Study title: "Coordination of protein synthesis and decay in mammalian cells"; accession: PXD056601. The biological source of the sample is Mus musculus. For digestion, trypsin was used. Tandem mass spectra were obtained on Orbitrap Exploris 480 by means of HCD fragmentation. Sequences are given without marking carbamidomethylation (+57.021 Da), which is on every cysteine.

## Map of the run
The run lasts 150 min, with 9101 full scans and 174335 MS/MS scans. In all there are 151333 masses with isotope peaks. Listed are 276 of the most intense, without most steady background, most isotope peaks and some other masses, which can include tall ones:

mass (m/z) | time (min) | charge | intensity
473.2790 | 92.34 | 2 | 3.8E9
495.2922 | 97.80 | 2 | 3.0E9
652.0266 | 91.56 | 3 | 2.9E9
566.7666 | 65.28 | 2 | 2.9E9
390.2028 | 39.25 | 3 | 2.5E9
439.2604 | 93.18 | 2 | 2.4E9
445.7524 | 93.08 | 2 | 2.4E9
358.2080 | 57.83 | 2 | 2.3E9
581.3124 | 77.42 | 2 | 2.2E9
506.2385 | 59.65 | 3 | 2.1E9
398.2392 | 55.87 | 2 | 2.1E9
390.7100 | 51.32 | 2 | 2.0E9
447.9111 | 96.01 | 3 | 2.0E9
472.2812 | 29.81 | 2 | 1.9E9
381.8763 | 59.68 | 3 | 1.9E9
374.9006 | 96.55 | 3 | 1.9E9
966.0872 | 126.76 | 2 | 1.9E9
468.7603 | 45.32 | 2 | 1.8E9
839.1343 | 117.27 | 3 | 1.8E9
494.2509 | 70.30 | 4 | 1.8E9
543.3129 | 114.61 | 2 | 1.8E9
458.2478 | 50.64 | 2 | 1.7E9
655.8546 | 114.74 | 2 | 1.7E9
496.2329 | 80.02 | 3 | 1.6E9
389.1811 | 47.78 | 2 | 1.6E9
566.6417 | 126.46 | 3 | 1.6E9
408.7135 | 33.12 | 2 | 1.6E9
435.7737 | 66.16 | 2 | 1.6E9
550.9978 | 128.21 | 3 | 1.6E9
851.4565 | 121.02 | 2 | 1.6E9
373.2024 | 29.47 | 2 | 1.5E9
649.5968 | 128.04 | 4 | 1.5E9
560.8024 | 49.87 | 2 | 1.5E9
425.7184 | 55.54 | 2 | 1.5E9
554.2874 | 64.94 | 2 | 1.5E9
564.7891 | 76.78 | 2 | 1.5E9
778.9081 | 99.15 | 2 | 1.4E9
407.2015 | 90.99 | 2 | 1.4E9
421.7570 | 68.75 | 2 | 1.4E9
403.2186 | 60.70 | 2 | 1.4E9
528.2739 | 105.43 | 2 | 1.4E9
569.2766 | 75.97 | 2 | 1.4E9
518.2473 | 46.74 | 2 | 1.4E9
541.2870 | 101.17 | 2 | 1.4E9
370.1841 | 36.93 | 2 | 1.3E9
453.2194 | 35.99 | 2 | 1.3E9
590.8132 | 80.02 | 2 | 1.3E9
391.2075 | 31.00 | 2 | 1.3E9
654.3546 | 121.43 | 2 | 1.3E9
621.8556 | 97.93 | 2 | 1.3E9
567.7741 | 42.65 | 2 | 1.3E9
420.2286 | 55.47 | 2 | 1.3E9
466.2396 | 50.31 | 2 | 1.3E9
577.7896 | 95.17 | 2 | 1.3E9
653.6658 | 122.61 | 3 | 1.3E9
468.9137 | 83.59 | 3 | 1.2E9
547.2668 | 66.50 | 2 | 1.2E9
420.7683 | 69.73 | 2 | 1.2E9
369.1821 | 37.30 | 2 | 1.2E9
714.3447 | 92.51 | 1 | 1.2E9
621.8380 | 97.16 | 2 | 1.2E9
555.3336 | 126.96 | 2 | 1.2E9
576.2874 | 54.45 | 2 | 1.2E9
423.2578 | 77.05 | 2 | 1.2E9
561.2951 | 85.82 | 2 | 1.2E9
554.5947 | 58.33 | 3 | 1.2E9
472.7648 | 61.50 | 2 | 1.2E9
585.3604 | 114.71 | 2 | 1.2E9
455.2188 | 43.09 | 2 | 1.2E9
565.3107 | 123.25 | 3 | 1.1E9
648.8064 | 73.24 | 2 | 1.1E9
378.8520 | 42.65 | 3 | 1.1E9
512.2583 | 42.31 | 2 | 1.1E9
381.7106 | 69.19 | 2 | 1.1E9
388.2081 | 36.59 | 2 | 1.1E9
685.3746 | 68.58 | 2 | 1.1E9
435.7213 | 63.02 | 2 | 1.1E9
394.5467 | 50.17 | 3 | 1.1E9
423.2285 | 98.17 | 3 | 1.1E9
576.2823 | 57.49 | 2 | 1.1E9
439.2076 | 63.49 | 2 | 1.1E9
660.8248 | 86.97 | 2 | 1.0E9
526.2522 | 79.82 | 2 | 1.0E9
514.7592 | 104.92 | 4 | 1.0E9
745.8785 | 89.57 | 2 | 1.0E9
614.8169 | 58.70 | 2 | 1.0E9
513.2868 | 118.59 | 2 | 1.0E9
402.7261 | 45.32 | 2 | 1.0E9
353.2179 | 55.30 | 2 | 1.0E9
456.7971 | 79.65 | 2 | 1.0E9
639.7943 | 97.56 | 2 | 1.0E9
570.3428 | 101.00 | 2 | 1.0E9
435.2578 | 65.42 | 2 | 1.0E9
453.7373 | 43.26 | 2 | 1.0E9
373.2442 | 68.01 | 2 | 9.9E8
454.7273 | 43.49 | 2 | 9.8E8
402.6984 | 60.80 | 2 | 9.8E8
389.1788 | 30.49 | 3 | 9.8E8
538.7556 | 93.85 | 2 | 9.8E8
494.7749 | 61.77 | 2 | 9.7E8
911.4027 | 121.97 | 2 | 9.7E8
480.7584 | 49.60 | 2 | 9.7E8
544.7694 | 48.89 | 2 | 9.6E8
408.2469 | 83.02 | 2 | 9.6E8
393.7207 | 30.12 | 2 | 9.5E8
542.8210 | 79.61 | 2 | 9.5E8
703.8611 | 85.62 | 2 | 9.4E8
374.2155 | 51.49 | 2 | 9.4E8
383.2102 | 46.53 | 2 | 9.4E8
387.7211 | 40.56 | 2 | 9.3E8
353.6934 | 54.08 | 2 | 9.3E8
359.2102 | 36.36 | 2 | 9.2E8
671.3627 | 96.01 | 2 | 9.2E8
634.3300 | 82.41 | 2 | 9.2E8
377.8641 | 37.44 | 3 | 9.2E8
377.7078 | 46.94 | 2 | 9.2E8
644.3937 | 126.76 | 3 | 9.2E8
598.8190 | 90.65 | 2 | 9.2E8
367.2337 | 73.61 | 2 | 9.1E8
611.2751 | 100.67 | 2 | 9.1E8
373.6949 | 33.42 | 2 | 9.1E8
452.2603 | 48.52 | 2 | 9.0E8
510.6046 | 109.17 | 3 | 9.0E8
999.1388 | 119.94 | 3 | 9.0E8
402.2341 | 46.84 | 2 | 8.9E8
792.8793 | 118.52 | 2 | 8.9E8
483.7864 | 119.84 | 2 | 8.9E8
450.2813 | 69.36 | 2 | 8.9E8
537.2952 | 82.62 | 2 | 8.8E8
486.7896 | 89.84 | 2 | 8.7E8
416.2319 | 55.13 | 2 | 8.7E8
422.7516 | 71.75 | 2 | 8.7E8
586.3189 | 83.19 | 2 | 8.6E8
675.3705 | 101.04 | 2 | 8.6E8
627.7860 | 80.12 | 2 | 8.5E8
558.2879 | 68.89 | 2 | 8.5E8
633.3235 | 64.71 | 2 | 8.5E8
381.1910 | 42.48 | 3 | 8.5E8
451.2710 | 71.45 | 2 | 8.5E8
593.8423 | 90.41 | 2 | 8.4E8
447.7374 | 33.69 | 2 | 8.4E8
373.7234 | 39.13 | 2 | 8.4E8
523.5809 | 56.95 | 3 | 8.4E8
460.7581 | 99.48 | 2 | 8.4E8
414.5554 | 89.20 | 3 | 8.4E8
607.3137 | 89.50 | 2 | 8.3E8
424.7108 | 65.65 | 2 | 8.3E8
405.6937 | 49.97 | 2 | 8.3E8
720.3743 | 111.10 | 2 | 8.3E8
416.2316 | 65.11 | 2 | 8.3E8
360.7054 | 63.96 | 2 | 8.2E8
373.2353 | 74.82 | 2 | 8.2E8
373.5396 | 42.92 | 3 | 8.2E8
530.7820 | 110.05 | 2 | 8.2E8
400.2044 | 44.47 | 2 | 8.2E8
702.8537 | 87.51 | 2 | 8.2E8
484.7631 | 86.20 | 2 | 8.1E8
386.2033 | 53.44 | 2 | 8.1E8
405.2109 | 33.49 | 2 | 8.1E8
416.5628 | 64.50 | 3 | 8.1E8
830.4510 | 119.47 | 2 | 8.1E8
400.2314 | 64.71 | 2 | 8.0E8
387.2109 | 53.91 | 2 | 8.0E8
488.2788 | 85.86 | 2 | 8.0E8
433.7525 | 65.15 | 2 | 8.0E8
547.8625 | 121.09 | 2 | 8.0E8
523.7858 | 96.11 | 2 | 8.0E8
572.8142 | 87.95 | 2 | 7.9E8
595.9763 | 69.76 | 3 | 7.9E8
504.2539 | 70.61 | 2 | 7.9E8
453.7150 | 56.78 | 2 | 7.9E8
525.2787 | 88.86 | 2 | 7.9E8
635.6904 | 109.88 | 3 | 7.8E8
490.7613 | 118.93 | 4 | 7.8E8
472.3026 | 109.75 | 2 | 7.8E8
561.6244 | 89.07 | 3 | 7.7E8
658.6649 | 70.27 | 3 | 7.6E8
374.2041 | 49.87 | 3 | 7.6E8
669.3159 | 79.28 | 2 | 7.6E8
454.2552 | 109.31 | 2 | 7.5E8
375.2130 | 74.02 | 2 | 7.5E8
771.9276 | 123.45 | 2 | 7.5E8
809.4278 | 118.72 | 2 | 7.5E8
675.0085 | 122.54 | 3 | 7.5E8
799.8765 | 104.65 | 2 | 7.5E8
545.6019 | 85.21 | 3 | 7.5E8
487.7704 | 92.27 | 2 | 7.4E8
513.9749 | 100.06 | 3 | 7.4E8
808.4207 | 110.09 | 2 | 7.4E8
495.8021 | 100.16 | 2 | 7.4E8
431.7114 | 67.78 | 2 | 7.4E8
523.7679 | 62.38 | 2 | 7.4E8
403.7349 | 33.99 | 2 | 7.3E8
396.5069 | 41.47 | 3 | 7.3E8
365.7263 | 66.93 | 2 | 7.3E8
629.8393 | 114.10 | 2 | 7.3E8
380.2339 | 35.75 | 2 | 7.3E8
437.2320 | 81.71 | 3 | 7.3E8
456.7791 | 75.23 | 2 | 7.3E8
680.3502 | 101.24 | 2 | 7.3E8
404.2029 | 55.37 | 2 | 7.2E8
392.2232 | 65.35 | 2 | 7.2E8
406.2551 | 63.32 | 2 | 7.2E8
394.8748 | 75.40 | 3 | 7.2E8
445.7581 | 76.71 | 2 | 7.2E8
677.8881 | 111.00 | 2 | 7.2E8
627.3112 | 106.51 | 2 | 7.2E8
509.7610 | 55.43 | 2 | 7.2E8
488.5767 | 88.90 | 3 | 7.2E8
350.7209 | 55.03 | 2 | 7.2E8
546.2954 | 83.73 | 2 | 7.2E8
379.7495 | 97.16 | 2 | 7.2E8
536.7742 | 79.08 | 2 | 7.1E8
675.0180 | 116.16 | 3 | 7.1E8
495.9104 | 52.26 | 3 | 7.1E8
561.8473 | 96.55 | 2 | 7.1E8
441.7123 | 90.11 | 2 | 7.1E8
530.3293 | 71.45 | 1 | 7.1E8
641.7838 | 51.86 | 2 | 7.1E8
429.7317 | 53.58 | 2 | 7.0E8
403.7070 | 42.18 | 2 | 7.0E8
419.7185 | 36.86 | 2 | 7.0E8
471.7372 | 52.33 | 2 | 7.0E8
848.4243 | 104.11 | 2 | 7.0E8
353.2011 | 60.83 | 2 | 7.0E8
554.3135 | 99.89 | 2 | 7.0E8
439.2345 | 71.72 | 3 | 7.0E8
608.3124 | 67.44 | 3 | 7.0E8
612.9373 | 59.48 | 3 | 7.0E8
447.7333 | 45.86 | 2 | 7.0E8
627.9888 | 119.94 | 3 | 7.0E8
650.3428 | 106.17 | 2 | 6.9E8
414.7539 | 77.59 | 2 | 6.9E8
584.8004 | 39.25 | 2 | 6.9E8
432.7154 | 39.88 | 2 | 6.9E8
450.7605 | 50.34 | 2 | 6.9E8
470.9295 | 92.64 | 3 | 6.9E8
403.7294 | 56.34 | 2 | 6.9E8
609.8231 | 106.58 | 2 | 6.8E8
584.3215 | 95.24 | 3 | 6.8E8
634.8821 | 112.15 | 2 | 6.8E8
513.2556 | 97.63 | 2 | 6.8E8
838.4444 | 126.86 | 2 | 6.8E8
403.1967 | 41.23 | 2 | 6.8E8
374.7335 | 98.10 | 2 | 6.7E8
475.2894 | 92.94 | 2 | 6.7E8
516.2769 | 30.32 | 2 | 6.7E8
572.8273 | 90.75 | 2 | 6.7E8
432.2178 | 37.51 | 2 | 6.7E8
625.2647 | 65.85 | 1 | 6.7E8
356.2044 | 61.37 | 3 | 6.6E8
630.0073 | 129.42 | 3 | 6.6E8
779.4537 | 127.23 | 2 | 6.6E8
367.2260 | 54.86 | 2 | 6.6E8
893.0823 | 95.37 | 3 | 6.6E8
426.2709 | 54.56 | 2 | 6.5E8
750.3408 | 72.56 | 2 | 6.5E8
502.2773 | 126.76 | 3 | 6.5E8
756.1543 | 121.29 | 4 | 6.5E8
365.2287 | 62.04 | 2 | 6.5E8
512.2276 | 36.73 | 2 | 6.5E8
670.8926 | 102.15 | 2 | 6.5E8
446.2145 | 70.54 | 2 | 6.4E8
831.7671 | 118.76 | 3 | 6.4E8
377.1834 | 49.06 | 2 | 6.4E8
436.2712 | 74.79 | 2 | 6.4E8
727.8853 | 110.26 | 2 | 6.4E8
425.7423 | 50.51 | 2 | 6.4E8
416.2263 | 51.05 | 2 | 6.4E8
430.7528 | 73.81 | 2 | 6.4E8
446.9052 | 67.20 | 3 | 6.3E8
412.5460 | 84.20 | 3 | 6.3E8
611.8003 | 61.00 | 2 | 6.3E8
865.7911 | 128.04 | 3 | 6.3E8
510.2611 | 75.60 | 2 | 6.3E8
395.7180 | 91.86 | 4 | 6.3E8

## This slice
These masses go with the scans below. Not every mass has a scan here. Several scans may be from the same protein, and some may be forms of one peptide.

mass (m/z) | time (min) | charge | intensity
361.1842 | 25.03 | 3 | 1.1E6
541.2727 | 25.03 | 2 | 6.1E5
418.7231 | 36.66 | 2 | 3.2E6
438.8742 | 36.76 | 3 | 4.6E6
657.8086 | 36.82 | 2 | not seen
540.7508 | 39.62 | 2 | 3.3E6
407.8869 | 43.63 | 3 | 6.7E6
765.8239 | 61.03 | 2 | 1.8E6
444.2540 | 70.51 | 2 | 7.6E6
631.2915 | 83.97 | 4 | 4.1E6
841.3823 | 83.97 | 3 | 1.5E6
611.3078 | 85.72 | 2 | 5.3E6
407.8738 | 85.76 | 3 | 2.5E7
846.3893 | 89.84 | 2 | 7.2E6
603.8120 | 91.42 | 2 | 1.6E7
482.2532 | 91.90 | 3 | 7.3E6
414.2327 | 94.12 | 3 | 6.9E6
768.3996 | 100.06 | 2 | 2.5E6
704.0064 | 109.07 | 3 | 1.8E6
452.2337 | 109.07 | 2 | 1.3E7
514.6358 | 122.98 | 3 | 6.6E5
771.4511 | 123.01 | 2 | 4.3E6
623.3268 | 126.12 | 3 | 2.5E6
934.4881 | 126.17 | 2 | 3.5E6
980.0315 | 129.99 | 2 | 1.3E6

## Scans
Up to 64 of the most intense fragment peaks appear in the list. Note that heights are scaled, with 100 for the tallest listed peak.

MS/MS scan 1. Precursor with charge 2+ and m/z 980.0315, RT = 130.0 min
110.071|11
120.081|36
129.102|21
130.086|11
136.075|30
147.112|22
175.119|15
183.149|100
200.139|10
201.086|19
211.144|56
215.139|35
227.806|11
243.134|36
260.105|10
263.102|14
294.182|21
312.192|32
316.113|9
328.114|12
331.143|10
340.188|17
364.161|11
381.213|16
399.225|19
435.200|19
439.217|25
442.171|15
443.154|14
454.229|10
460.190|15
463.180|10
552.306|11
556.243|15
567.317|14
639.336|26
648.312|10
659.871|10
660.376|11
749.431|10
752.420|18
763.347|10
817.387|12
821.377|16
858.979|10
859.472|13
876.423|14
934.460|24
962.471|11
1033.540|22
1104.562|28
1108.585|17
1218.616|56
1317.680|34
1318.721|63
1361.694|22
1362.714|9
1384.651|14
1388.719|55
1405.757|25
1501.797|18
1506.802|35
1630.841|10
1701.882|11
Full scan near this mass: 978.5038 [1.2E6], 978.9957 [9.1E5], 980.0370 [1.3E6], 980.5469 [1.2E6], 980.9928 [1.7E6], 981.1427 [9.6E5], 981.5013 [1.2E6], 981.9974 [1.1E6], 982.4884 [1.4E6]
What each peak is: y1-H2O at 129.102, y1-NH3 at 130.086, imm(Y) at 136.075, y1 at 147.112, a2 at 215.139, b2 at 243.134, a3 at 312.192, b3 at 340.188, internal-PITS at 399.225, y3 at 439.217, internal-PIEN at 454.229, y4 at 552.306, internal-PIENI at 567.317, y5 at 639.336, y11^2+ at 659.871, y11^2+ 13C at 660.376, y6 at 752.420, y15^2+ at 858.979, y9 at 1108.585, y11 at 1318.721, y12-NH3 at 1388.719, y12 at 1405.757, y13 at 1506.802
Candidate: IEPITSPIENIISIYEK 0.90
Likely also present: QMAEIAVNAVLTVADMER/2 at m/z 980.99, with y1 at 175.119, b2 at 260.105, b3 at 331.143, y3 at 435.200, y7 at 821.377, y8 at 934.460, y9 at 1033.540, y11 at 1218.616, y12 at 1317.680, y14 at 1501.797, y15 at 1630.841, y16 at 1701.882

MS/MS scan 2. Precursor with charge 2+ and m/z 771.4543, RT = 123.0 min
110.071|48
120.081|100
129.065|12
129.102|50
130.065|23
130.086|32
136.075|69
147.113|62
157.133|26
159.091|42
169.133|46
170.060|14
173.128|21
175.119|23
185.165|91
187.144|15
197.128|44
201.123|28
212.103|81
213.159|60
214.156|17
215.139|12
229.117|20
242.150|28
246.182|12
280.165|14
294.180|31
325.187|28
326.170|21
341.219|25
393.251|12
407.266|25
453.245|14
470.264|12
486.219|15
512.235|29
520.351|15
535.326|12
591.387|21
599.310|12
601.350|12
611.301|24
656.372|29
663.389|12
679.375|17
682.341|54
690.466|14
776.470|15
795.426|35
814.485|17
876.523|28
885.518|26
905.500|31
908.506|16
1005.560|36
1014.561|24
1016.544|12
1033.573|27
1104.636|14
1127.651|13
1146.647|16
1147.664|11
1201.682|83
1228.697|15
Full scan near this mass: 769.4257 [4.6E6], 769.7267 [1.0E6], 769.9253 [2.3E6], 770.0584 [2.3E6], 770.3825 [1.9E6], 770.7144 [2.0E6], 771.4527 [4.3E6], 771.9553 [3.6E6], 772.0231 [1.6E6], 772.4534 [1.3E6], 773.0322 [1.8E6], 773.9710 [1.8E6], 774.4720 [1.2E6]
What each peak is: imm(F) at 120.081, y1-H2O at 129.102, y1-NH3 at 130.086, y1 at 147.113, a2 at 185.165, b2 at 213.159, y2 at 294.180, internal-QPV at 325.187, internal-PVE at 326.170, b3 at 341.219, y3 at 407.266, internal-PVEGE at 512.235, y4 at 520.351, y5 at 591.387, y11^2+ at 601.350, internal-PVEGEV at 611.301, y12-H2O^2+ at 656.372, y6 at 690.466, y8 at 876.523, y9 at 1005.560, y10 at 1104.636, y11 at 1201.682
Candidate: VLQPVEGEVAILFK 0.90

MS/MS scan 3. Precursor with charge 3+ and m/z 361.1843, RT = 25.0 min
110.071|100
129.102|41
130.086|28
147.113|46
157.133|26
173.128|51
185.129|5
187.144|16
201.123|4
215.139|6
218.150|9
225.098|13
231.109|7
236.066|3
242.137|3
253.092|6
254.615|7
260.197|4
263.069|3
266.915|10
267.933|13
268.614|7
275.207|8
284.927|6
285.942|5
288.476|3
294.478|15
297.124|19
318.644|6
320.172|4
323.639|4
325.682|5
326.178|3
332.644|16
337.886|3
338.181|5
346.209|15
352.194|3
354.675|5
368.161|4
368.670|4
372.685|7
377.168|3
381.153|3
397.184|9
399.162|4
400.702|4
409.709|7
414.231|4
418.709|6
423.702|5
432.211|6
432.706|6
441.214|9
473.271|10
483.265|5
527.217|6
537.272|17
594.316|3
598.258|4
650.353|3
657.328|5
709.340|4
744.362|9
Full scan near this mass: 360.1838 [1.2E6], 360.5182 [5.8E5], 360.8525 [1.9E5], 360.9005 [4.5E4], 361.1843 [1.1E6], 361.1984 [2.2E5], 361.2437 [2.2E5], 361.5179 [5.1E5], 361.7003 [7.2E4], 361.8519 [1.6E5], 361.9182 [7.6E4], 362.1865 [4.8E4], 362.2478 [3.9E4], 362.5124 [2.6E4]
What each peak is: imm(H) at 110.071, y1-H2O at 129.102, y1-NH3 at 130.086, y1 at 147.113, a2 at 173.128, b2 at 201.123, y2 at 218.150, internal-HS at 225.098, y5^2+ at 242.137, y9^3+ at 294.478, b3-H2O at 320.172, b3 at 338.181, y4 at 346.209, b7^2+ at 368.670, y8^2+ at 372.685, b8^2+ at 397.184, internal-HSSS at 399.162, y9-H2O^2+ at 432.211, b9^2+ at 432.706, y9^2+ at 441.214, y5 at 483.265, y7 at 657.328, y8 at 744.362
Candidate: SLHSSSHGAAK 0.99

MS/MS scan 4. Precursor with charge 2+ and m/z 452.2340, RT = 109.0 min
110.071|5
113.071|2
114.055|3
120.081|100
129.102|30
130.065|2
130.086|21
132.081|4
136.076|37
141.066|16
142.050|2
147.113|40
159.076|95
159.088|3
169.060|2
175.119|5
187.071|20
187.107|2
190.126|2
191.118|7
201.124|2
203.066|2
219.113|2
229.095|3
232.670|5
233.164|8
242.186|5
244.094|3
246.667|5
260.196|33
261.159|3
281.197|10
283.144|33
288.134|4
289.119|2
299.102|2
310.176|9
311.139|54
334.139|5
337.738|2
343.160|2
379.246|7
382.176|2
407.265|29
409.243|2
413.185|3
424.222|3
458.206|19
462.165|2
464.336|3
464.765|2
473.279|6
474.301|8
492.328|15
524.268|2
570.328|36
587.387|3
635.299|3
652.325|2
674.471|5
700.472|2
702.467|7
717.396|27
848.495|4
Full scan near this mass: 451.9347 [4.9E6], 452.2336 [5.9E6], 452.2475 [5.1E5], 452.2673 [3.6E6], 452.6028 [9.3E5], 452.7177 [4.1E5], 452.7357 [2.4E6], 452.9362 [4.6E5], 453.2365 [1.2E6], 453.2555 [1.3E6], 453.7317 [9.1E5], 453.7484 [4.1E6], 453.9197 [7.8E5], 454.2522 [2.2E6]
What each peak is: imm(F) at 120.081, y1-H2O at 129.102, y1-NH3 at 130.086, imm(Y) at 136.076, y1 at 147.113, a2 at 159.076, b2-H2O at 169.060, b2 at 187.071, internal-AF-CO at 191.118, internal-AF at 219.113, internal-FL-CO at 233.164, y2-H2O at 242.186, y2 at 260.196, internal-FL at 261.159, internal-FY-CO at 283.144, internal-FY at 311.139, b3 at 334.139, internal-AFY at 382.176, y3 at 407.265, internal-YFL at 424.222, internal-FYF at 458.206, y4 at 570.328, y5 at 717.396
Candidate: DAFYFLK 0.99

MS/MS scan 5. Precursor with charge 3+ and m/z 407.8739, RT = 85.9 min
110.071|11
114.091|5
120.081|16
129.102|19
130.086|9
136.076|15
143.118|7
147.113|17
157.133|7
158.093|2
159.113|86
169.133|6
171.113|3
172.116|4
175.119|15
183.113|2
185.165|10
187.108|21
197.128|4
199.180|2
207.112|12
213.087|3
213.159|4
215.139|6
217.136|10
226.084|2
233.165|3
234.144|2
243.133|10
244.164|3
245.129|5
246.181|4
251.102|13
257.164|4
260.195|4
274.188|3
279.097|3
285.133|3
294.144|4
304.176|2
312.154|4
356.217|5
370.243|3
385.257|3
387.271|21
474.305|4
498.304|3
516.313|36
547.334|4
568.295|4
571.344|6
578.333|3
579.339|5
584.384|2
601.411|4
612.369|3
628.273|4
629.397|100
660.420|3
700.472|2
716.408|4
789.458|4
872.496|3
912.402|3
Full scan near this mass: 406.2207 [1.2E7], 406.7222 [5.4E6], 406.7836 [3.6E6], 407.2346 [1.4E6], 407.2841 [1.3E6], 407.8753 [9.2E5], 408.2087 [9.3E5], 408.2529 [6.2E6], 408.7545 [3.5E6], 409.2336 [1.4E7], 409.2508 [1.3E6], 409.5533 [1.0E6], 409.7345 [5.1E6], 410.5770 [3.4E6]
What each peak is: imm(H) at 110.071, imm(F) at 120.081, y1-H2O at 129.102, y1-NH3 at 130.086, y1 at 147.113, y2 at 234.144, y5 at 628.273, y7 at 912.402
Candidate: LPVFHFCSSK 0.90

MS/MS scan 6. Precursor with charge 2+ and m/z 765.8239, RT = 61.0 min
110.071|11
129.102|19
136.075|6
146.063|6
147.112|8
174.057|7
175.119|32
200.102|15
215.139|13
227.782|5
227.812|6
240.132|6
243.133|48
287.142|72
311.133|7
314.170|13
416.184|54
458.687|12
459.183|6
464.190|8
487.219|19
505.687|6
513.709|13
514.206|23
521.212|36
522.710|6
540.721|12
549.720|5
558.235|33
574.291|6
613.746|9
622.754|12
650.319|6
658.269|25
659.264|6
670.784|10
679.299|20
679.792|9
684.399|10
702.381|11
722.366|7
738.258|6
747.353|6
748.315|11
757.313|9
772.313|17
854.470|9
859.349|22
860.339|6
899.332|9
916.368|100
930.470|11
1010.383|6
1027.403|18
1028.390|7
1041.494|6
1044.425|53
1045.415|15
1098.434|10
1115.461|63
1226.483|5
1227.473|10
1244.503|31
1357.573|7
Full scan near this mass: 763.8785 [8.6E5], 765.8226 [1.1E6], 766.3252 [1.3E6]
What each peak is: imm(H) at 110.071, a1 at 146.063, b1 at 174.057, y1 at 175.119, internal-AQ at 200.102, internal-LE-CO at 215.139, internal-LE at 243.133, b2 at 287.142, internal-LEA at 314.170, b3 at 416.184, y8^2+ at 458.687, y3 at 464.190, b4 at 487.219, y9-H2O^2+ at 513.709, y9-NH3^2+ at 514.206, y4 at 521.212, y9^2+ at 522.710, y10-NH3^2+ at 549.720, y10^2+ at 558.235, y11-H2O^2+ at 613.746, y11^2+ at 622.754, y5 at 658.269, y12-NH3^2+ at 670.784, y12^2+ at 679.299, prec-NH3^2+ at 757.313, y6 at 772.313, y7 at 859.349, y8-NH3 at 899.332, y8 at 916.368, y9-NH3 at 1027.403, y9 at 1044.425, y10-NH3 at 1098.434, y10 at 1115.461, y11-H2O at 1226.483, b11 at 1227.473, y11 at 1244.503, y12 at 1357.573
Candidate: (ac)-MLEAQGSNHGCER 0.99

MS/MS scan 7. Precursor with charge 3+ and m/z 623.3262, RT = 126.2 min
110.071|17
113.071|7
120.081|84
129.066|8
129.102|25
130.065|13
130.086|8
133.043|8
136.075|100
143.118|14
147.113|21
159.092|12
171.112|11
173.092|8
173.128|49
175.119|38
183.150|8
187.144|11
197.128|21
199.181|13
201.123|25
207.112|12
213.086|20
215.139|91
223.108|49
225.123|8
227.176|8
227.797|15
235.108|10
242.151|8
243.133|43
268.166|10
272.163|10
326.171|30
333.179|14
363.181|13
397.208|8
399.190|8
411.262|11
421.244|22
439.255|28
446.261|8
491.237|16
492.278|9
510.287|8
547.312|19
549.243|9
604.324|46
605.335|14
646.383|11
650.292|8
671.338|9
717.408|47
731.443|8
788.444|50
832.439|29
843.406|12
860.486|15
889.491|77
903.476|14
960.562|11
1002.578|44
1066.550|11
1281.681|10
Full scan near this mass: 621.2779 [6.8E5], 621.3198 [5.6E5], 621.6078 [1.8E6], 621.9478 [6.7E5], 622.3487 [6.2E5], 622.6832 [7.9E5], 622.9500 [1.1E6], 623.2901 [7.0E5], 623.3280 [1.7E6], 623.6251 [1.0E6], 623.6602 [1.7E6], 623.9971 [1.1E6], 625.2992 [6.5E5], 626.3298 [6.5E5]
What each peak is: y1-H2O at 129.102, y1-NH3 at 130.086, imm(Y) at 136.075, y1 at 147.113, a2 at 223.108, internal-TLG at 272.163, internal-PDL at 326.171, y3 at 333.179, internal-PDLI at 439.255, y4 at 446.261, y5 at 547.312, y6 at 646.383, b6-H2O at 671.338, y8 at 832.439, y9 at 903.476, y10 at 1066.550
Candidate: SYPDLIIYAGEVTLGEK 0.99

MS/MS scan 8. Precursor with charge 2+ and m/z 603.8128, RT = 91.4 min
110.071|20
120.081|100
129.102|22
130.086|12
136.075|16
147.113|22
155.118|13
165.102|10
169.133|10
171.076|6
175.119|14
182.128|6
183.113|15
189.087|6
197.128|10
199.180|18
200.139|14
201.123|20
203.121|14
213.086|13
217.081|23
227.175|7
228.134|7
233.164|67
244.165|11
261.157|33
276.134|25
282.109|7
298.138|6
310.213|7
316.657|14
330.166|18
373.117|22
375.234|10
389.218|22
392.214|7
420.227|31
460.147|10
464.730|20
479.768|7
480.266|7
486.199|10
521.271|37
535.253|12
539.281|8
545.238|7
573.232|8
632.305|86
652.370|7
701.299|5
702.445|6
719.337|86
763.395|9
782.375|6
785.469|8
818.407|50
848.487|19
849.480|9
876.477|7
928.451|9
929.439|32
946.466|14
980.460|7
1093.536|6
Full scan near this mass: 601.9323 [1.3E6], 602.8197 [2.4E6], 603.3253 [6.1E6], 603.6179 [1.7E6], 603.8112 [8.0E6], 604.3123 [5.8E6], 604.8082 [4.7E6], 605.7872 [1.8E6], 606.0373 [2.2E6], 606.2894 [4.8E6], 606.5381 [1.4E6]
What each peak is: imm(F) at 120.081, y1-H2O at 129.102, y1-NH3 at 130.086, y1 at 147.113, internal-QV-CO at 200.139, internal-PD at 213.086, internal-QV at 228.134, a2 at 233.164, b2 at 261.157, internal-FQ at 276.134, y5^2+ at 316.657, internal-PDC at 373.117, b3 at 389.218, y3 at 420.227, internal-SPDC at 460.147, y8-H2O^2+ at 464.730, internal-PDCL at 486.199, y4 at 535.253, y5 at 632.305, y6 at 719.337, y7 at 818.407, y8-H2O at 928.451, y8-NH3 at 929.439, y8 at 946.466, y9 at 1093.536
Candidate: LFQVSPDCLK 0.99
Likely also present: TDLLLEPYNK/2 at m/z 603.32, with b2 at 217.081, b3 at 330.166, y4 at 521.271, y6 at 763.395, y7 at 876.477

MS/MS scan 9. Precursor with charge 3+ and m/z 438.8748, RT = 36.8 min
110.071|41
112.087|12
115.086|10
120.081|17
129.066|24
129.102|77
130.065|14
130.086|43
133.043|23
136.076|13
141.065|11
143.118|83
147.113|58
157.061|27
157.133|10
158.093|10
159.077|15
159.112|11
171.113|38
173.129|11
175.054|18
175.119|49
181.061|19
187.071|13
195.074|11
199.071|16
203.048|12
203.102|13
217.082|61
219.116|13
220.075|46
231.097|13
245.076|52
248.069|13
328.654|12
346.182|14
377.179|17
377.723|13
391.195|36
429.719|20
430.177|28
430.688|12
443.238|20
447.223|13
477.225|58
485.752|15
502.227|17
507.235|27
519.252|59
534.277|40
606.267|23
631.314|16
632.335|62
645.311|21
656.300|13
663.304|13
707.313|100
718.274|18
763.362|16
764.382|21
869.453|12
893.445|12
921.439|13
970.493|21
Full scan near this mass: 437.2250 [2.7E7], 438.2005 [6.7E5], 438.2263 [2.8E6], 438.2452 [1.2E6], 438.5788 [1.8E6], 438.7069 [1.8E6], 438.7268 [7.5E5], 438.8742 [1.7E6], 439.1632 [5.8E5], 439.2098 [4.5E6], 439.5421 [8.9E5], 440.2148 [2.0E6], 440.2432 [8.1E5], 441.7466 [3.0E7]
What each peak is: imm(R-NH3) at 112.087, y1-H2O at 129.102, y1-NH3 at 130.086, a1 at 133.043, y1 at 147.113, a2 at 220.075, b2 at 248.069, y9^2+ at 485.752, y10^2+ at 534.277, y8 at 869.453, y9 at 970.493
Candidate: CSPTDDRAPPAK 0.90
Likely also present: AVTEMNGR/2 at m/z 439.21, with b2 at 171.113, y1 at 175.119, y3 at 346.182, y4 at 477.225, y5 at 606.267, y6 at 707.313

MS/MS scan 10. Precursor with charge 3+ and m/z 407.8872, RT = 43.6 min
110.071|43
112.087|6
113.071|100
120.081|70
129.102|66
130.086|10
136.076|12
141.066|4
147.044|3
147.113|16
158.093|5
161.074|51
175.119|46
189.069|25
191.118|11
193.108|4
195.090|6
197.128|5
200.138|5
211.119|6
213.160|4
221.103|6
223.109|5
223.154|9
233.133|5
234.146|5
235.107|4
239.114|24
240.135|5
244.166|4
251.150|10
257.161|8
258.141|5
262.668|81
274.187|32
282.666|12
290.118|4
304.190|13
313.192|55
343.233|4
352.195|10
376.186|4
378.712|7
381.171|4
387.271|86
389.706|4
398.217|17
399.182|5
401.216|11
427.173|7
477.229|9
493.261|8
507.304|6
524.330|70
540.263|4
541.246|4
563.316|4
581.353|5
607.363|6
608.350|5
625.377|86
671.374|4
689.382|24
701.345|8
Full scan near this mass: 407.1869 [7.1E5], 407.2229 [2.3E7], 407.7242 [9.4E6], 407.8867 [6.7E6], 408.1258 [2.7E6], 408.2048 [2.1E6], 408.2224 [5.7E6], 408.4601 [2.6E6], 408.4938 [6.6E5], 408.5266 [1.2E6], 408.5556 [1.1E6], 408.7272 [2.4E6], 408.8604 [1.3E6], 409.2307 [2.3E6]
What each peak is: imm(F) at 120.081, y1-H2O at 129.102, y1-NH3 at 130.086, y1 at 147.113, a2 at 191.118, y2 at 234.146, y5 at 493.261, y7-H2O at 671.374, y7 at 689.382
Candidate: FADAKPVSTASK 0.90

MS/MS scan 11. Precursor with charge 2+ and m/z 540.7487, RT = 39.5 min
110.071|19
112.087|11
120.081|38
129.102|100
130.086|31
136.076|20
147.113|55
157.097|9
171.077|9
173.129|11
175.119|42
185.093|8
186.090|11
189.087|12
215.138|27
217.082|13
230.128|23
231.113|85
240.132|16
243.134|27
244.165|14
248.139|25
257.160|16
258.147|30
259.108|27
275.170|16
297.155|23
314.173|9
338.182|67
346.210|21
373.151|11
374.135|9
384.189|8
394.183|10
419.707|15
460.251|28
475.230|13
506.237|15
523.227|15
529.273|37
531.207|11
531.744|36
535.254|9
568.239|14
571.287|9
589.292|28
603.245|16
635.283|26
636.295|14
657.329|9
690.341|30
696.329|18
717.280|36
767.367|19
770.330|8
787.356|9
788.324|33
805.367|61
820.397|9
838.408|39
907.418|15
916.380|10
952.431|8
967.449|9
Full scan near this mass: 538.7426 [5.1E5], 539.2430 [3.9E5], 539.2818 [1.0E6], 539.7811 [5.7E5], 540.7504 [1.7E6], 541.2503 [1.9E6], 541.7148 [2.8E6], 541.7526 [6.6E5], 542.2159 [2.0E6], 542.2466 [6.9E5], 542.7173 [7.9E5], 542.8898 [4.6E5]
What each peak is: imm(F) at 120.081, y1-H2O at 129.102, y1-NH3 at 130.086, y1 at 147.113, a2 at 248.139, y2-H2O at 257.160, y2-NH3 at 258.147, b2-NH3 at 259.108, y2 at 275.170, y3 at 346.210, b3-H2O at 373.151, b3-NH3 at 374.135, y7-H2O^2+ at 394.183, y4 at 460.251, prec-H2O^2+ at 531.744, y5-H2O at 571.287, y5 at 589.292, b5-H2O at 603.245, y6 at 690.341, b6-H2O at 717.280, y7-H2O at 787.356, b7-H2O at 788.324, y7 at 805.367, b8-H2O at 916.380, y8 at 952.431
Candidate: QFDTENAQK 0.99

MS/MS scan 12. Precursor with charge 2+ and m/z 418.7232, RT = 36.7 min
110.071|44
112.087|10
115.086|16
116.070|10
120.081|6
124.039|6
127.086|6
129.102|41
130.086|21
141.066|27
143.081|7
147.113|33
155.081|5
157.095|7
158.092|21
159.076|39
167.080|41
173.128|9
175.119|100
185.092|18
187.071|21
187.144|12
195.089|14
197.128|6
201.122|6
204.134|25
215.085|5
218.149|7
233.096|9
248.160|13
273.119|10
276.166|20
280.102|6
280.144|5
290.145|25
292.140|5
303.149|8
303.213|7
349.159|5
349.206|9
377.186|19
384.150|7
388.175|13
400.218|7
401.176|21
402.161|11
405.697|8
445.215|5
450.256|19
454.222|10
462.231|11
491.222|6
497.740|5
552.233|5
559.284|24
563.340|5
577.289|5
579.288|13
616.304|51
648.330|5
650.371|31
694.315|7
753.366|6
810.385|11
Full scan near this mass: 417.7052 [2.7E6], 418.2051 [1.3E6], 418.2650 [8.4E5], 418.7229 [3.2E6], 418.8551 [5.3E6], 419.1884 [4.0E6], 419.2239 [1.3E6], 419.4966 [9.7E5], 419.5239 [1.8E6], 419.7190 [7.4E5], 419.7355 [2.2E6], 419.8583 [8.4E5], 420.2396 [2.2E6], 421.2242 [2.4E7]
What each peak is: y1-H2O at 129.102, y1-NH3 at 130.086, y1 at 147.113, a2 at 159.076, b2 at 187.071, y2 at 248.160, y3 at 349.206, y4 at 450.256, y5 at 563.340, y6 at 650.371
Candidate: GESLTTTK 0.99
Likely also present: EMSPGHGPGETR/3 at m/z 418.85, with y1 at 175.119, y2 at 276.166, y4 at 462.231, y5 at 559.284, y6 at 616.304, y7 at 753.366, y8 at 810.385

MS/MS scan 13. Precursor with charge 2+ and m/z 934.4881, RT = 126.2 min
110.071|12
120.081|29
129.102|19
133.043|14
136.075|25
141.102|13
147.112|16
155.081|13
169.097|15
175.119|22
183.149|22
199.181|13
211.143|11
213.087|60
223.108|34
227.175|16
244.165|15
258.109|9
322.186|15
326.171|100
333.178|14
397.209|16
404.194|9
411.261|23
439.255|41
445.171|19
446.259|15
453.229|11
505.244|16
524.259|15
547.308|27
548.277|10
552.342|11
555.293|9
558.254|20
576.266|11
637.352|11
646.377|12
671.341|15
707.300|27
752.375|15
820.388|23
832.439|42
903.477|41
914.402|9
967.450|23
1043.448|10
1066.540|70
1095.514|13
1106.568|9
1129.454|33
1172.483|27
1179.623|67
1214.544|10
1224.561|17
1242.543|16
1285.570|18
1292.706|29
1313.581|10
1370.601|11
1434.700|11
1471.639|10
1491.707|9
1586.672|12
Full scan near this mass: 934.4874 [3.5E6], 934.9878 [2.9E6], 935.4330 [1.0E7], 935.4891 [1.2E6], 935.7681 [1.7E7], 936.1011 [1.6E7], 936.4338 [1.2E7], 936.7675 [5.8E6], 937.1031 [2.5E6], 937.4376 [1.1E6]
The same neutral mass as scan 7, in a different charge state and at about the same time. The peaks in common include that scan's y1, y3, y4, y5, y6, y8, y9 and y10.
What each peak is: y1-H2O at 129.102, imm(Y) at 136.075, y1 at 147.112, a2 at 223.108, internal-AGE at 258.109, internal-PDL at 326.171, y3 at 333.178, internal-PDLI at 439.255, b4-H2O at 445.171, y4 at 446.259, y5 at 547.308, internal-PDLII at 552.342, b5-H2O at 558.254, b5 at 576.266, y6 at 646.377, b6-H2O at 671.341, y8 at 832.439, y9 at 903.477, y10 at 1066.540, y11 at 1179.623, y12 at 1292.706
Candidate: SYPDLIIYAGEVTLGEK 0.99
Likely also present: AIHMALDCCGIAGPLEQFISDTCPK/3 at m/z 935.43, with y2 at 244.165, b3 at 322.186, y3 at 404.194, b4 at 453.229, y4 at 505.244, b6 at 637.352, y6 at 707.300, b7 at 752.375, y7 at 820.388, y8 at 967.450, y9 at 1095.514, b10 at 1129.454, y10 at 1224.561, b11 at 1242.543, b12 at 1313.581, b13 at 1370.601, y13 at 1491.707

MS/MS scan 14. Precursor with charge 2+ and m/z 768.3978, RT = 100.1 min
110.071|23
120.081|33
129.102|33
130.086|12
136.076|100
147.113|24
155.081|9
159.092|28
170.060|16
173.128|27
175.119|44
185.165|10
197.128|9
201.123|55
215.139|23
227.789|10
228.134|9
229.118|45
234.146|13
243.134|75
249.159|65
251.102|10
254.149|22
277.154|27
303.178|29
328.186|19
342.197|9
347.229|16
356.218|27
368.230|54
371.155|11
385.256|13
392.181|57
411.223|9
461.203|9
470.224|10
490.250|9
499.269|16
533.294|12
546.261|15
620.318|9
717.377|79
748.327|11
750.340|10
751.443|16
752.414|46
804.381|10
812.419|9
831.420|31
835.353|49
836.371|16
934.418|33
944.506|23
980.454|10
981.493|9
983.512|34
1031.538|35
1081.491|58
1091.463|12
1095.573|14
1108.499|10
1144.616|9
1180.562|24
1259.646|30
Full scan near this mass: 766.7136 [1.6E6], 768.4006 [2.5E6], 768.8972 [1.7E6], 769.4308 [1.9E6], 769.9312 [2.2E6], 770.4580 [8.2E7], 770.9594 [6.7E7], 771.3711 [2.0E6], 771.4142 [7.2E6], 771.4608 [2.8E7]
What each peak is: y1-H2O at 129.102, y1-NH3 at 130.086, imm(Y) at 136.076, y1 at 147.113, a2 at 249.159, b2 at 277.154, y3 at 347.229, internal-PSGE at 371.155, b3 at 392.181, internal-PSGEV at 470.224, y5 at 533.294, y6 at 620.318, y7 at 717.377, y8 at 831.420, y9 at 944.506, y10 at 1031.538, y11 at 1144.616, y12 at 1259.646
Candidate: YLDLSLNPSGEVTK 0.99

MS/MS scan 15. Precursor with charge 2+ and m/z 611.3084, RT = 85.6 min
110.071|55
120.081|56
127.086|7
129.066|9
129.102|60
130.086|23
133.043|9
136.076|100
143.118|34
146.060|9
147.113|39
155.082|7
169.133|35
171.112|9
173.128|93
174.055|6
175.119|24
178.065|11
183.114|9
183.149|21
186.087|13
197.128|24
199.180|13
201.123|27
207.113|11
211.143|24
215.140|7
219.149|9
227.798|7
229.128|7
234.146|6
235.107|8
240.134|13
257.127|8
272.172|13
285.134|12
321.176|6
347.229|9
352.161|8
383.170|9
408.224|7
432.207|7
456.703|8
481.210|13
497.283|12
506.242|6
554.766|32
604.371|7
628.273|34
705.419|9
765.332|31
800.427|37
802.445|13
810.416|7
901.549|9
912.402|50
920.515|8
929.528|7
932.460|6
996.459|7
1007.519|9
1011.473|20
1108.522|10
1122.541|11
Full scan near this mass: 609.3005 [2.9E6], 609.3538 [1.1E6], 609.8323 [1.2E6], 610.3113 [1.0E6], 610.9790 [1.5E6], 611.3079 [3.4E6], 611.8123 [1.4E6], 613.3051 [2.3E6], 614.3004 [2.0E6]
The same neutral mass as scan 5, at another charge and at about the same time. The peaks in common include scan 5's y1, y2, y5 and y7.
What each peak is: imm(H) at 110.071, imm(F) at 120.081, y1-H2O at 129.102, y1-NH3 at 130.086, imm(C(cam)) at 133.043, y1 at 147.113, a2 at 183.149, b2 at 211.143, y2 at 234.146, y3 at 321.176, y6^2+ at 383.170, y7^2+ at 456.703, y4 at 481.210, y8^2+ at 506.242, y9^2+ at 554.766, y5 at 628.273, y6 at 765.332, y7 at 912.402, y8 at 1011.473, y9 at 1108.522
Candidate: LPVFHFCSSK 0.99

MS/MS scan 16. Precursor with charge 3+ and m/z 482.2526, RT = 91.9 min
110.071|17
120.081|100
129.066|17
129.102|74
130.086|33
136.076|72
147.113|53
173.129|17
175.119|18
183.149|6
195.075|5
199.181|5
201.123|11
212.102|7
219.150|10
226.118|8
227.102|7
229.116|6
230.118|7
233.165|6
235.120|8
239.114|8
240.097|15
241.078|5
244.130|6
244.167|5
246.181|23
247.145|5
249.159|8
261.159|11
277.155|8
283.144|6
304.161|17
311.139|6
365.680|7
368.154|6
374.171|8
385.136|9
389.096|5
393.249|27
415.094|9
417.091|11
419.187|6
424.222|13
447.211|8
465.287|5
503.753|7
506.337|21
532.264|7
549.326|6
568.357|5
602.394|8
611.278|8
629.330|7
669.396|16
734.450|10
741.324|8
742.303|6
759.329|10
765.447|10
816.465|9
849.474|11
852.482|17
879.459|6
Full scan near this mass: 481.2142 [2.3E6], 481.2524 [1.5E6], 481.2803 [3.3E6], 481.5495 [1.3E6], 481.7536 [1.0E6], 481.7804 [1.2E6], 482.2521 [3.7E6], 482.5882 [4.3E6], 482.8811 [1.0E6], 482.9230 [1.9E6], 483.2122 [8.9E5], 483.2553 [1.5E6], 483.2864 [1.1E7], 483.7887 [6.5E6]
What each peak is: imm(F) at 120.081, y1-H2O at 129.102, y1-NH3 at 130.086, imm(Y) at 136.076, y1 at 147.113, internal-FV-CO at 219.150, internal-IF-CO at 233.165, b2-H2O at 239.114, b2-NH3 at 240.097, internal-DK at 244.130, y2 at 246.181, internal-FV at 247.145, internal-YI-CO at 249.159, internal-IF at 261.159, internal-YI at 277.155, internal-FY-CO at 283.144, internal-FY at 311.139, b3-H2O at 368.154, y3 at 393.249, internal-FYI at 424.222, y4 at 506.337, b5-H2O at 611.278, y5 at 669.396, b6-NH3 at 759.329, y6 at 816.465
Candidate: QQEDKFYIFVK 0.99

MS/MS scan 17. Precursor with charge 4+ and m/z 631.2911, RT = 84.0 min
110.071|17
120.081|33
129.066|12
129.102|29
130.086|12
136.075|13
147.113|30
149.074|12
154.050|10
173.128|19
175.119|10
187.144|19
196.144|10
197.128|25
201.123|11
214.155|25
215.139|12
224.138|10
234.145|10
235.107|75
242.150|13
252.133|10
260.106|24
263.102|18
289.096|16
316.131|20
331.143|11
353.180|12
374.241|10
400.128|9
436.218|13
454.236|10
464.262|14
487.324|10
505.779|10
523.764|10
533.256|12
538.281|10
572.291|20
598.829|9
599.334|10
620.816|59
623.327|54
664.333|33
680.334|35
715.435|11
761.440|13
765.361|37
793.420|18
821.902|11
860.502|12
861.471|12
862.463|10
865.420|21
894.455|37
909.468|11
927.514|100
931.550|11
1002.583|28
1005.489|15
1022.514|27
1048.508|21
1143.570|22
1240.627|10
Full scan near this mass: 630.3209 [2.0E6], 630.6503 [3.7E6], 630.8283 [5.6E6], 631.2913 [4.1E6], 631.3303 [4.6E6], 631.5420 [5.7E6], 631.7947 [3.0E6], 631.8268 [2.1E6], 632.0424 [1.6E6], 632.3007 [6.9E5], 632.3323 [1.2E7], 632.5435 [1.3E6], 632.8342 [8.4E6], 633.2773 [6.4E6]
What each peak is: imm(H) at 110.071, imm(F) at 120.081, y1-H2O at 129.102, y1-NH3 at 130.086, imm(Y) at 136.075, y1 at 147.113, y2 at 234.145, a2 at 235.107, b2 at 263.102, y8^2+ at 523.764, y9^2+ at 572.291, y10^2+ at 620.816, y11^2+ at 664.333, y13^2+ at 765.361, y14^2+ at 821.902, y15^2+ at 865.420, y7 at 909.468, y9 at 1143.570, y10 at 1240.627
Candidate: DFECQLSLSDSPPHCRPVYSK 0.99
Likely also present: VSM(ox)PDVELNLK/2 at m/z 630.83, with y3 at 374.241, y4 at 487.324, y6 at 715.435, y8 at 927.514

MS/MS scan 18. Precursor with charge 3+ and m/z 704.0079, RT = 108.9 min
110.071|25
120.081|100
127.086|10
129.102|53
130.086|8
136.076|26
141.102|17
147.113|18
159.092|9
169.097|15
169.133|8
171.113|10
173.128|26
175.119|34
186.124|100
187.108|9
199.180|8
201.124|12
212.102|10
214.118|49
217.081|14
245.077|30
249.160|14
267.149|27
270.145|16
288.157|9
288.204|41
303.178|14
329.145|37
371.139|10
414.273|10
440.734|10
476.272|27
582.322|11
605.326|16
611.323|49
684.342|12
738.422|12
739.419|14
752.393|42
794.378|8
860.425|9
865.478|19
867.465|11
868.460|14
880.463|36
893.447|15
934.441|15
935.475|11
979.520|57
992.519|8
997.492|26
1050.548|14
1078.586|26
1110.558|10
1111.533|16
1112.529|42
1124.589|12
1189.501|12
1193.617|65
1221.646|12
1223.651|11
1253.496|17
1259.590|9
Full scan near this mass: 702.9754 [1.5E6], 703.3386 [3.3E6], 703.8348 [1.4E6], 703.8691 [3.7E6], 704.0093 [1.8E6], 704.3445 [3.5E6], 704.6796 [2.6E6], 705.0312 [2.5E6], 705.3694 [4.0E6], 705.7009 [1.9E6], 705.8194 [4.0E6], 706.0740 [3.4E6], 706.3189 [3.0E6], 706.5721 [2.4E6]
What each peak is: imm(H) at 110.071, imm(F) at 120.081, imm(W) at 159.092, y1 at 175.119, y2 at 288.204, b3-H2O at 371.139, y8^2+ at 440.734, y11^2+ at 611.323, y6 at 684.342, y8 at 880.463, y10 at 1124.589, y11 at 1221.646
Candidate: EMQQWSVPPFPVSGHDIR 0.90
Likely also present: NVDVNLFESTIR/2 at m/z 703.87, with b2 at 214.118, b3 at 329.145, y5 at 605.326, y6 at 752.393, y7 at 865.478, y8 at 979.520, y9 at 1078.586, y10 at 1193.617

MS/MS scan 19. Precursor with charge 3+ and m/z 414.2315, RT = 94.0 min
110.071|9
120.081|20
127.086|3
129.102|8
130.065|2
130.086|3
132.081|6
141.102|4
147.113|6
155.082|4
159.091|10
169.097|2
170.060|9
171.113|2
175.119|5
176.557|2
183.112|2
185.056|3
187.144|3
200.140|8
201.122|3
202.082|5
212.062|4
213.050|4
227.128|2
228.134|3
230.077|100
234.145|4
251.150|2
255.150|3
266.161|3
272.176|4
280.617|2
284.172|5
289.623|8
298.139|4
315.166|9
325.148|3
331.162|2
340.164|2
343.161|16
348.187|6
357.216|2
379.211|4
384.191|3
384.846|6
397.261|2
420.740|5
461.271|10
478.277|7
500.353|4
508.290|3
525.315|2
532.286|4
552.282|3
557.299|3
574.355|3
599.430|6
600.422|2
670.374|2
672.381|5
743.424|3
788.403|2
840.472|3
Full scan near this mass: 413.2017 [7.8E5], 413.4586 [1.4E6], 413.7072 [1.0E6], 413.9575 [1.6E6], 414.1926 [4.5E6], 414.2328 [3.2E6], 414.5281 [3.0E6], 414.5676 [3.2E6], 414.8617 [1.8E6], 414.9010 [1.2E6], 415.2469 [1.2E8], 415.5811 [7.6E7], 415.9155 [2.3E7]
What each peak is: imm(H) at 110.071, imm(F) at 120.081, y1-H2O at 129.102, y1-NH3 at 130.086, y1 at 147.113, imm(W) at 159.091, y2-H2O at 266.161, a2 at 272.176, y2 at 284.172, internal-QIH at 379.211, y7^2+ at 420.740, y4-NH3 at 508.290, y4 at 525.315, y5 at 672.381, y6 at 743.424, y7 at 840.472
Candidate: WITPAFQIHK 0.99

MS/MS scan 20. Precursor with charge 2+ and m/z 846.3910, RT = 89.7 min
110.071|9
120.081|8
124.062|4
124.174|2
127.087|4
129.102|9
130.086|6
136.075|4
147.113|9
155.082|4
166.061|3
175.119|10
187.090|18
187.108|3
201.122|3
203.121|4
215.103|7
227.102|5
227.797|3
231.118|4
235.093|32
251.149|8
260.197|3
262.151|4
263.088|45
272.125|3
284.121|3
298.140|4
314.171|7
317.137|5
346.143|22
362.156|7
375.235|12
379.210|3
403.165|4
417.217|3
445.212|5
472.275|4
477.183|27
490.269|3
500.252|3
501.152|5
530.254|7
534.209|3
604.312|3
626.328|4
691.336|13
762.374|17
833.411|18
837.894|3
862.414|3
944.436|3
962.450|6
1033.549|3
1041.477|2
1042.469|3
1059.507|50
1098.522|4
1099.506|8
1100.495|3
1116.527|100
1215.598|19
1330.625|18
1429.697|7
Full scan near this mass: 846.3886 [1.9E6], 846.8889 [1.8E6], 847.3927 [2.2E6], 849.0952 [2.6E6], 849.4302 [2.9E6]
What each peak is: internal-GP-CO at 127.087, internal-GP at 155.082, y1 at 175.119, internal-VD-CO at 187.108, internal-LS at 201.122, internal-MV-CO at 203.121, internal-VD at 215.103, internal-PE at 227.102, internal-MV at 231.118, a2 at 235.093, y2 at 262.151, b2 at 263.088, internal-DVG at 272.125, internal-PEA at 298.140, internal-VDV at 314.171, internal-MVD at 346.143, b3 at 362.156, y3 at 375.235, internal-MVDV at 445.212, b4 at 477.183, y10^2+ at 530.254, y6 at 691.336, y7 at 762.374, y8 at 833.411, y9-H2O at 944.436, y9 at 962.450, y10 at 1059.507, y11-H2O at 1098.522, y11-NH3 at 1099.506, y11 at 1116.527, y12 at 1215.598, y13 at 1330.625, y14 at 1429.697
Candidate: MMVDVGPEAASNDLSR 0.99

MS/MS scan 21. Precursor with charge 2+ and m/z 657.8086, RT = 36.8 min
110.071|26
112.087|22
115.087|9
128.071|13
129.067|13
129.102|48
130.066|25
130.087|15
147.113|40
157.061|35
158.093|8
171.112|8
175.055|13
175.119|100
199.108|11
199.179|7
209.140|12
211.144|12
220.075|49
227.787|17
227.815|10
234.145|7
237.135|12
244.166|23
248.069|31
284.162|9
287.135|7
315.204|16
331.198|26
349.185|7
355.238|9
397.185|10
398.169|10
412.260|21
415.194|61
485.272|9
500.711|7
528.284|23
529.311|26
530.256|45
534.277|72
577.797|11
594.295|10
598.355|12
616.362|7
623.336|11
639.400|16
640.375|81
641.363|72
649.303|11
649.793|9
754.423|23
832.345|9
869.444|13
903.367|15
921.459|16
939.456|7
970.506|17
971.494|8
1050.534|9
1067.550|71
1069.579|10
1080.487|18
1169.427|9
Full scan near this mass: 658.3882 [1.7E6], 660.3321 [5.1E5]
Same neutral mass as scan 9, in a different charge state and at about the same time. Shared peaks include that scan's b2, y1, y8, y9 and y10^2+.
What each peak is: imm(R-NH3) at 112.087, y1-H2O at 129.102, y1-NH3 at 130.087, y1 at 147.113, a2 at 220.075, b2 at 248.069, y3 at 315.204, y4 at 412.260, b9^2+ at 500.711, y10^2+ at 534.277, y11^2+ at 577.797, y6 at 639.400, prec-NH3^2+ at 649.303, y7 at 754.423, y8 at 869.444, b8 at 903.367, y9 at 970.506, y10-NH3 at 1050.534, y10 at 1067.550
Candidate: CSPTDDRAPPAK 0.99

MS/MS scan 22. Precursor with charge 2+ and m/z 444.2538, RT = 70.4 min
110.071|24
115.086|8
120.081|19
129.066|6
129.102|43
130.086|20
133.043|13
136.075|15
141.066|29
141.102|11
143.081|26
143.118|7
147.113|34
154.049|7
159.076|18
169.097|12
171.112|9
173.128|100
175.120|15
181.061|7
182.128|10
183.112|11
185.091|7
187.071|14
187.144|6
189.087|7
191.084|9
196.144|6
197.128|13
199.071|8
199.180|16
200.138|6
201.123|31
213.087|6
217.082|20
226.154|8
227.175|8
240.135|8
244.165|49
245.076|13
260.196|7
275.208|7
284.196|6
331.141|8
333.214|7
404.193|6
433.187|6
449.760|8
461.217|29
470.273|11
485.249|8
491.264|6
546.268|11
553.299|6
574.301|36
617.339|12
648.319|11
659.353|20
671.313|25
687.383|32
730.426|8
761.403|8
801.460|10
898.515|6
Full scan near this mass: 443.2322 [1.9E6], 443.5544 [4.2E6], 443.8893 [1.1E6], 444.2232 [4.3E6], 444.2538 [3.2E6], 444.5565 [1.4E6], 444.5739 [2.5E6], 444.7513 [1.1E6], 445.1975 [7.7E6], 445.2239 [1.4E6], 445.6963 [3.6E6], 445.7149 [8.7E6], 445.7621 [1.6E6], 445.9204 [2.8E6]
What each peak is: y1-H2O at 129.102, y1-NH3 at 130.086, imm(C(cam)) at 133.043, y1 at 147.113, a2 at 173.128, b2-H2O at 183.112, b2 at 201.123, y2-H2O at 226.154, y2 at 244.165, internal-ILG at 284.196, internal-LGC at 331.141, y3 at 404.193, y4 at 461.217, y5 at 574.301, y6 at 687.383
Candidate: SIILGCPK 0.99
Likely also present: ADEDPALFHSVK/3 at m/z 443.55, with b2 at 187.071, y3 at 333.214, y4 at 470.273, y5 at 617.339, y6 at 730.426, y7 at 801.460, y8 at 898.515

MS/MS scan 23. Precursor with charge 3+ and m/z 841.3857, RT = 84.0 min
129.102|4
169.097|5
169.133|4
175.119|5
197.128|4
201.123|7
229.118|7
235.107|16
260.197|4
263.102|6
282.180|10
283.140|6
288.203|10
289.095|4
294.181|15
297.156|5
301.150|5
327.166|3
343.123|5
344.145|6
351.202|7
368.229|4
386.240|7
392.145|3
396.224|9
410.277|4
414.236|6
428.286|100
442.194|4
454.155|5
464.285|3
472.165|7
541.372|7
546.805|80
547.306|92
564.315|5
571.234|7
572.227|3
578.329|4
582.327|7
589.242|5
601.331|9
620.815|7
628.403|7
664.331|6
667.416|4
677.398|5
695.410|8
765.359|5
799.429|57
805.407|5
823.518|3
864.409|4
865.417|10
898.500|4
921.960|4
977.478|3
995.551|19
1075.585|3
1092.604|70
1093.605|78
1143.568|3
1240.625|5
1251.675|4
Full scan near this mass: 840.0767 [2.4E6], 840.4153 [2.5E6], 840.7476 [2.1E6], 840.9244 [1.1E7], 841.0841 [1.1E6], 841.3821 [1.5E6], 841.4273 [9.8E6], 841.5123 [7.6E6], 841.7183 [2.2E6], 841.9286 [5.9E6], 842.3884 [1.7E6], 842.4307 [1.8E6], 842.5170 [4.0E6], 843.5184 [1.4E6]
The same neutral mass as scan 17, in a different charge state and at about the same time. The peaks in common include scan 17's b2, y9, y10, y10^2+, y11^2+, y13^2+ and y15^2+.
What each peak is: y1-H2O at 129.102, a2 at 235.107, b2 at 263.102, b3 at 392.145, y10^2+ at 620.815, y11^2+ at 664.331, y13^2+ at 765.359, y15^2+ at 865.417, y16^2+ at 921.960, y17-NH3^2+ at 977.478, y9 at 1143.568, y10 at 1240.625
Candidate: DFECQLSLSDSPPHCRPVYSK 0.90
Likely also present: VEDSGTPPVPTPSEIR/2 at m/z 840.92, with y1 at 175.119, b2 at 229.118, y2 at 288.203, b3 at 344.145, b6 at 589.242, y5 at 601.331, y7 at 799.429, y8 at 898.500, y9 at 995.551, y10 at 1092.604

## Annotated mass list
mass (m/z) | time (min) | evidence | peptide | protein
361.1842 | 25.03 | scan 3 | SLHSSSHGAAK | Ckap2
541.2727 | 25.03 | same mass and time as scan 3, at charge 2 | SLHSSSHGAAK | Ckap2
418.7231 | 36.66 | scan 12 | GESLTTTK | Ckap2
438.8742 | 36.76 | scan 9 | CSPTDDRAPPAK | Slfn9
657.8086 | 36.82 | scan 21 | CSPTDDRAPPAK | Slfn9
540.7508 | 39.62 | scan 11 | QFDTENAQK | Slfn9
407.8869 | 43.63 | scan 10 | FADAKPVSTASK | Ckap2
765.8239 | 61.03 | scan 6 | (ac)-MLEAQGSNHGCER | Dusp12
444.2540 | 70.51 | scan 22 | SIILGCPK | Slfn9
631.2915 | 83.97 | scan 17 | DFECQLSLSDSPPHCRPVYSK | Slfn9
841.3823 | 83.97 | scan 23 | DFECQLSLSDSPPHCRPVYSK | Slfn9
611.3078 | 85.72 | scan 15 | LPVFHFCSSK | Slfn9
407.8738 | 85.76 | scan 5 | LPVFHFCSSK | Slfn9
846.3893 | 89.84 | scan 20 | MMVDVGPEAASNDLSR | Slfn9
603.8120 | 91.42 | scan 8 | LFQVSPDCLK | Slfn9 (or a close relative)
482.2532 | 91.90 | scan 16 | QQEDKFYIFVK | Slfn9
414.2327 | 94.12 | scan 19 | WITPAFQIHK | Dusp12
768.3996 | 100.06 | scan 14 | YLDLSLNPSGEVTK | Alcam
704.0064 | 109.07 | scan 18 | EMQQWSVPPFPVSGHDIR | Trnt1
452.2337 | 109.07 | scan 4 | DAFYFLK | Slfn9
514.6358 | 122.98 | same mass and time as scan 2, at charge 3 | VLQPVEGEVAILFK | Alcam
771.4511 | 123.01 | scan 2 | VLQPVEGEVAILFK | Alcam
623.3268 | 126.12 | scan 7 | SYPDLIIYAGEVTLGEK | Slfn9
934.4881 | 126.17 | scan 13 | SYPDLIIYAGEVTLGEK | Slfn9
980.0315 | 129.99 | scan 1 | IEPITSPIENIISIYEK | Ckap2

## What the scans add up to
- Scans 1, 3, 10 and 12: 4 peptides of Cytoskeleton-associated protein 2 (Ckap2, Q3V1H1). These scans cover residues 195-202, 235-246, 256-266 and 459-475 of its 664 residues.
- Scans 2 and 14: 2 peptides of CD166 antigen (Alcam, Q61490). These scans cover residues 176-189 and 331-344 of its 583 residues.
- Scans 4, 5, 7, 8, 9, 11, 13, 15, 16, 17, 20, 21, 22 and 23: 10 peptides of Schlafen family member 9 (Slfn9, B1ARD6). These scans cover residues 12-28, 99-109, 146-152, 160-171, 213-221, 250-257, 276-285, 348-384 and 397-406 of its 910 residues. 1 of the peptides could also come from a close relative.
- Scans 6 and 19: 2 peptides of Dual specificity protein phosphatase 12 (Dusp12, Q9D0T2). These scans cover residues 1-13 and 311-320 of its 339 residues.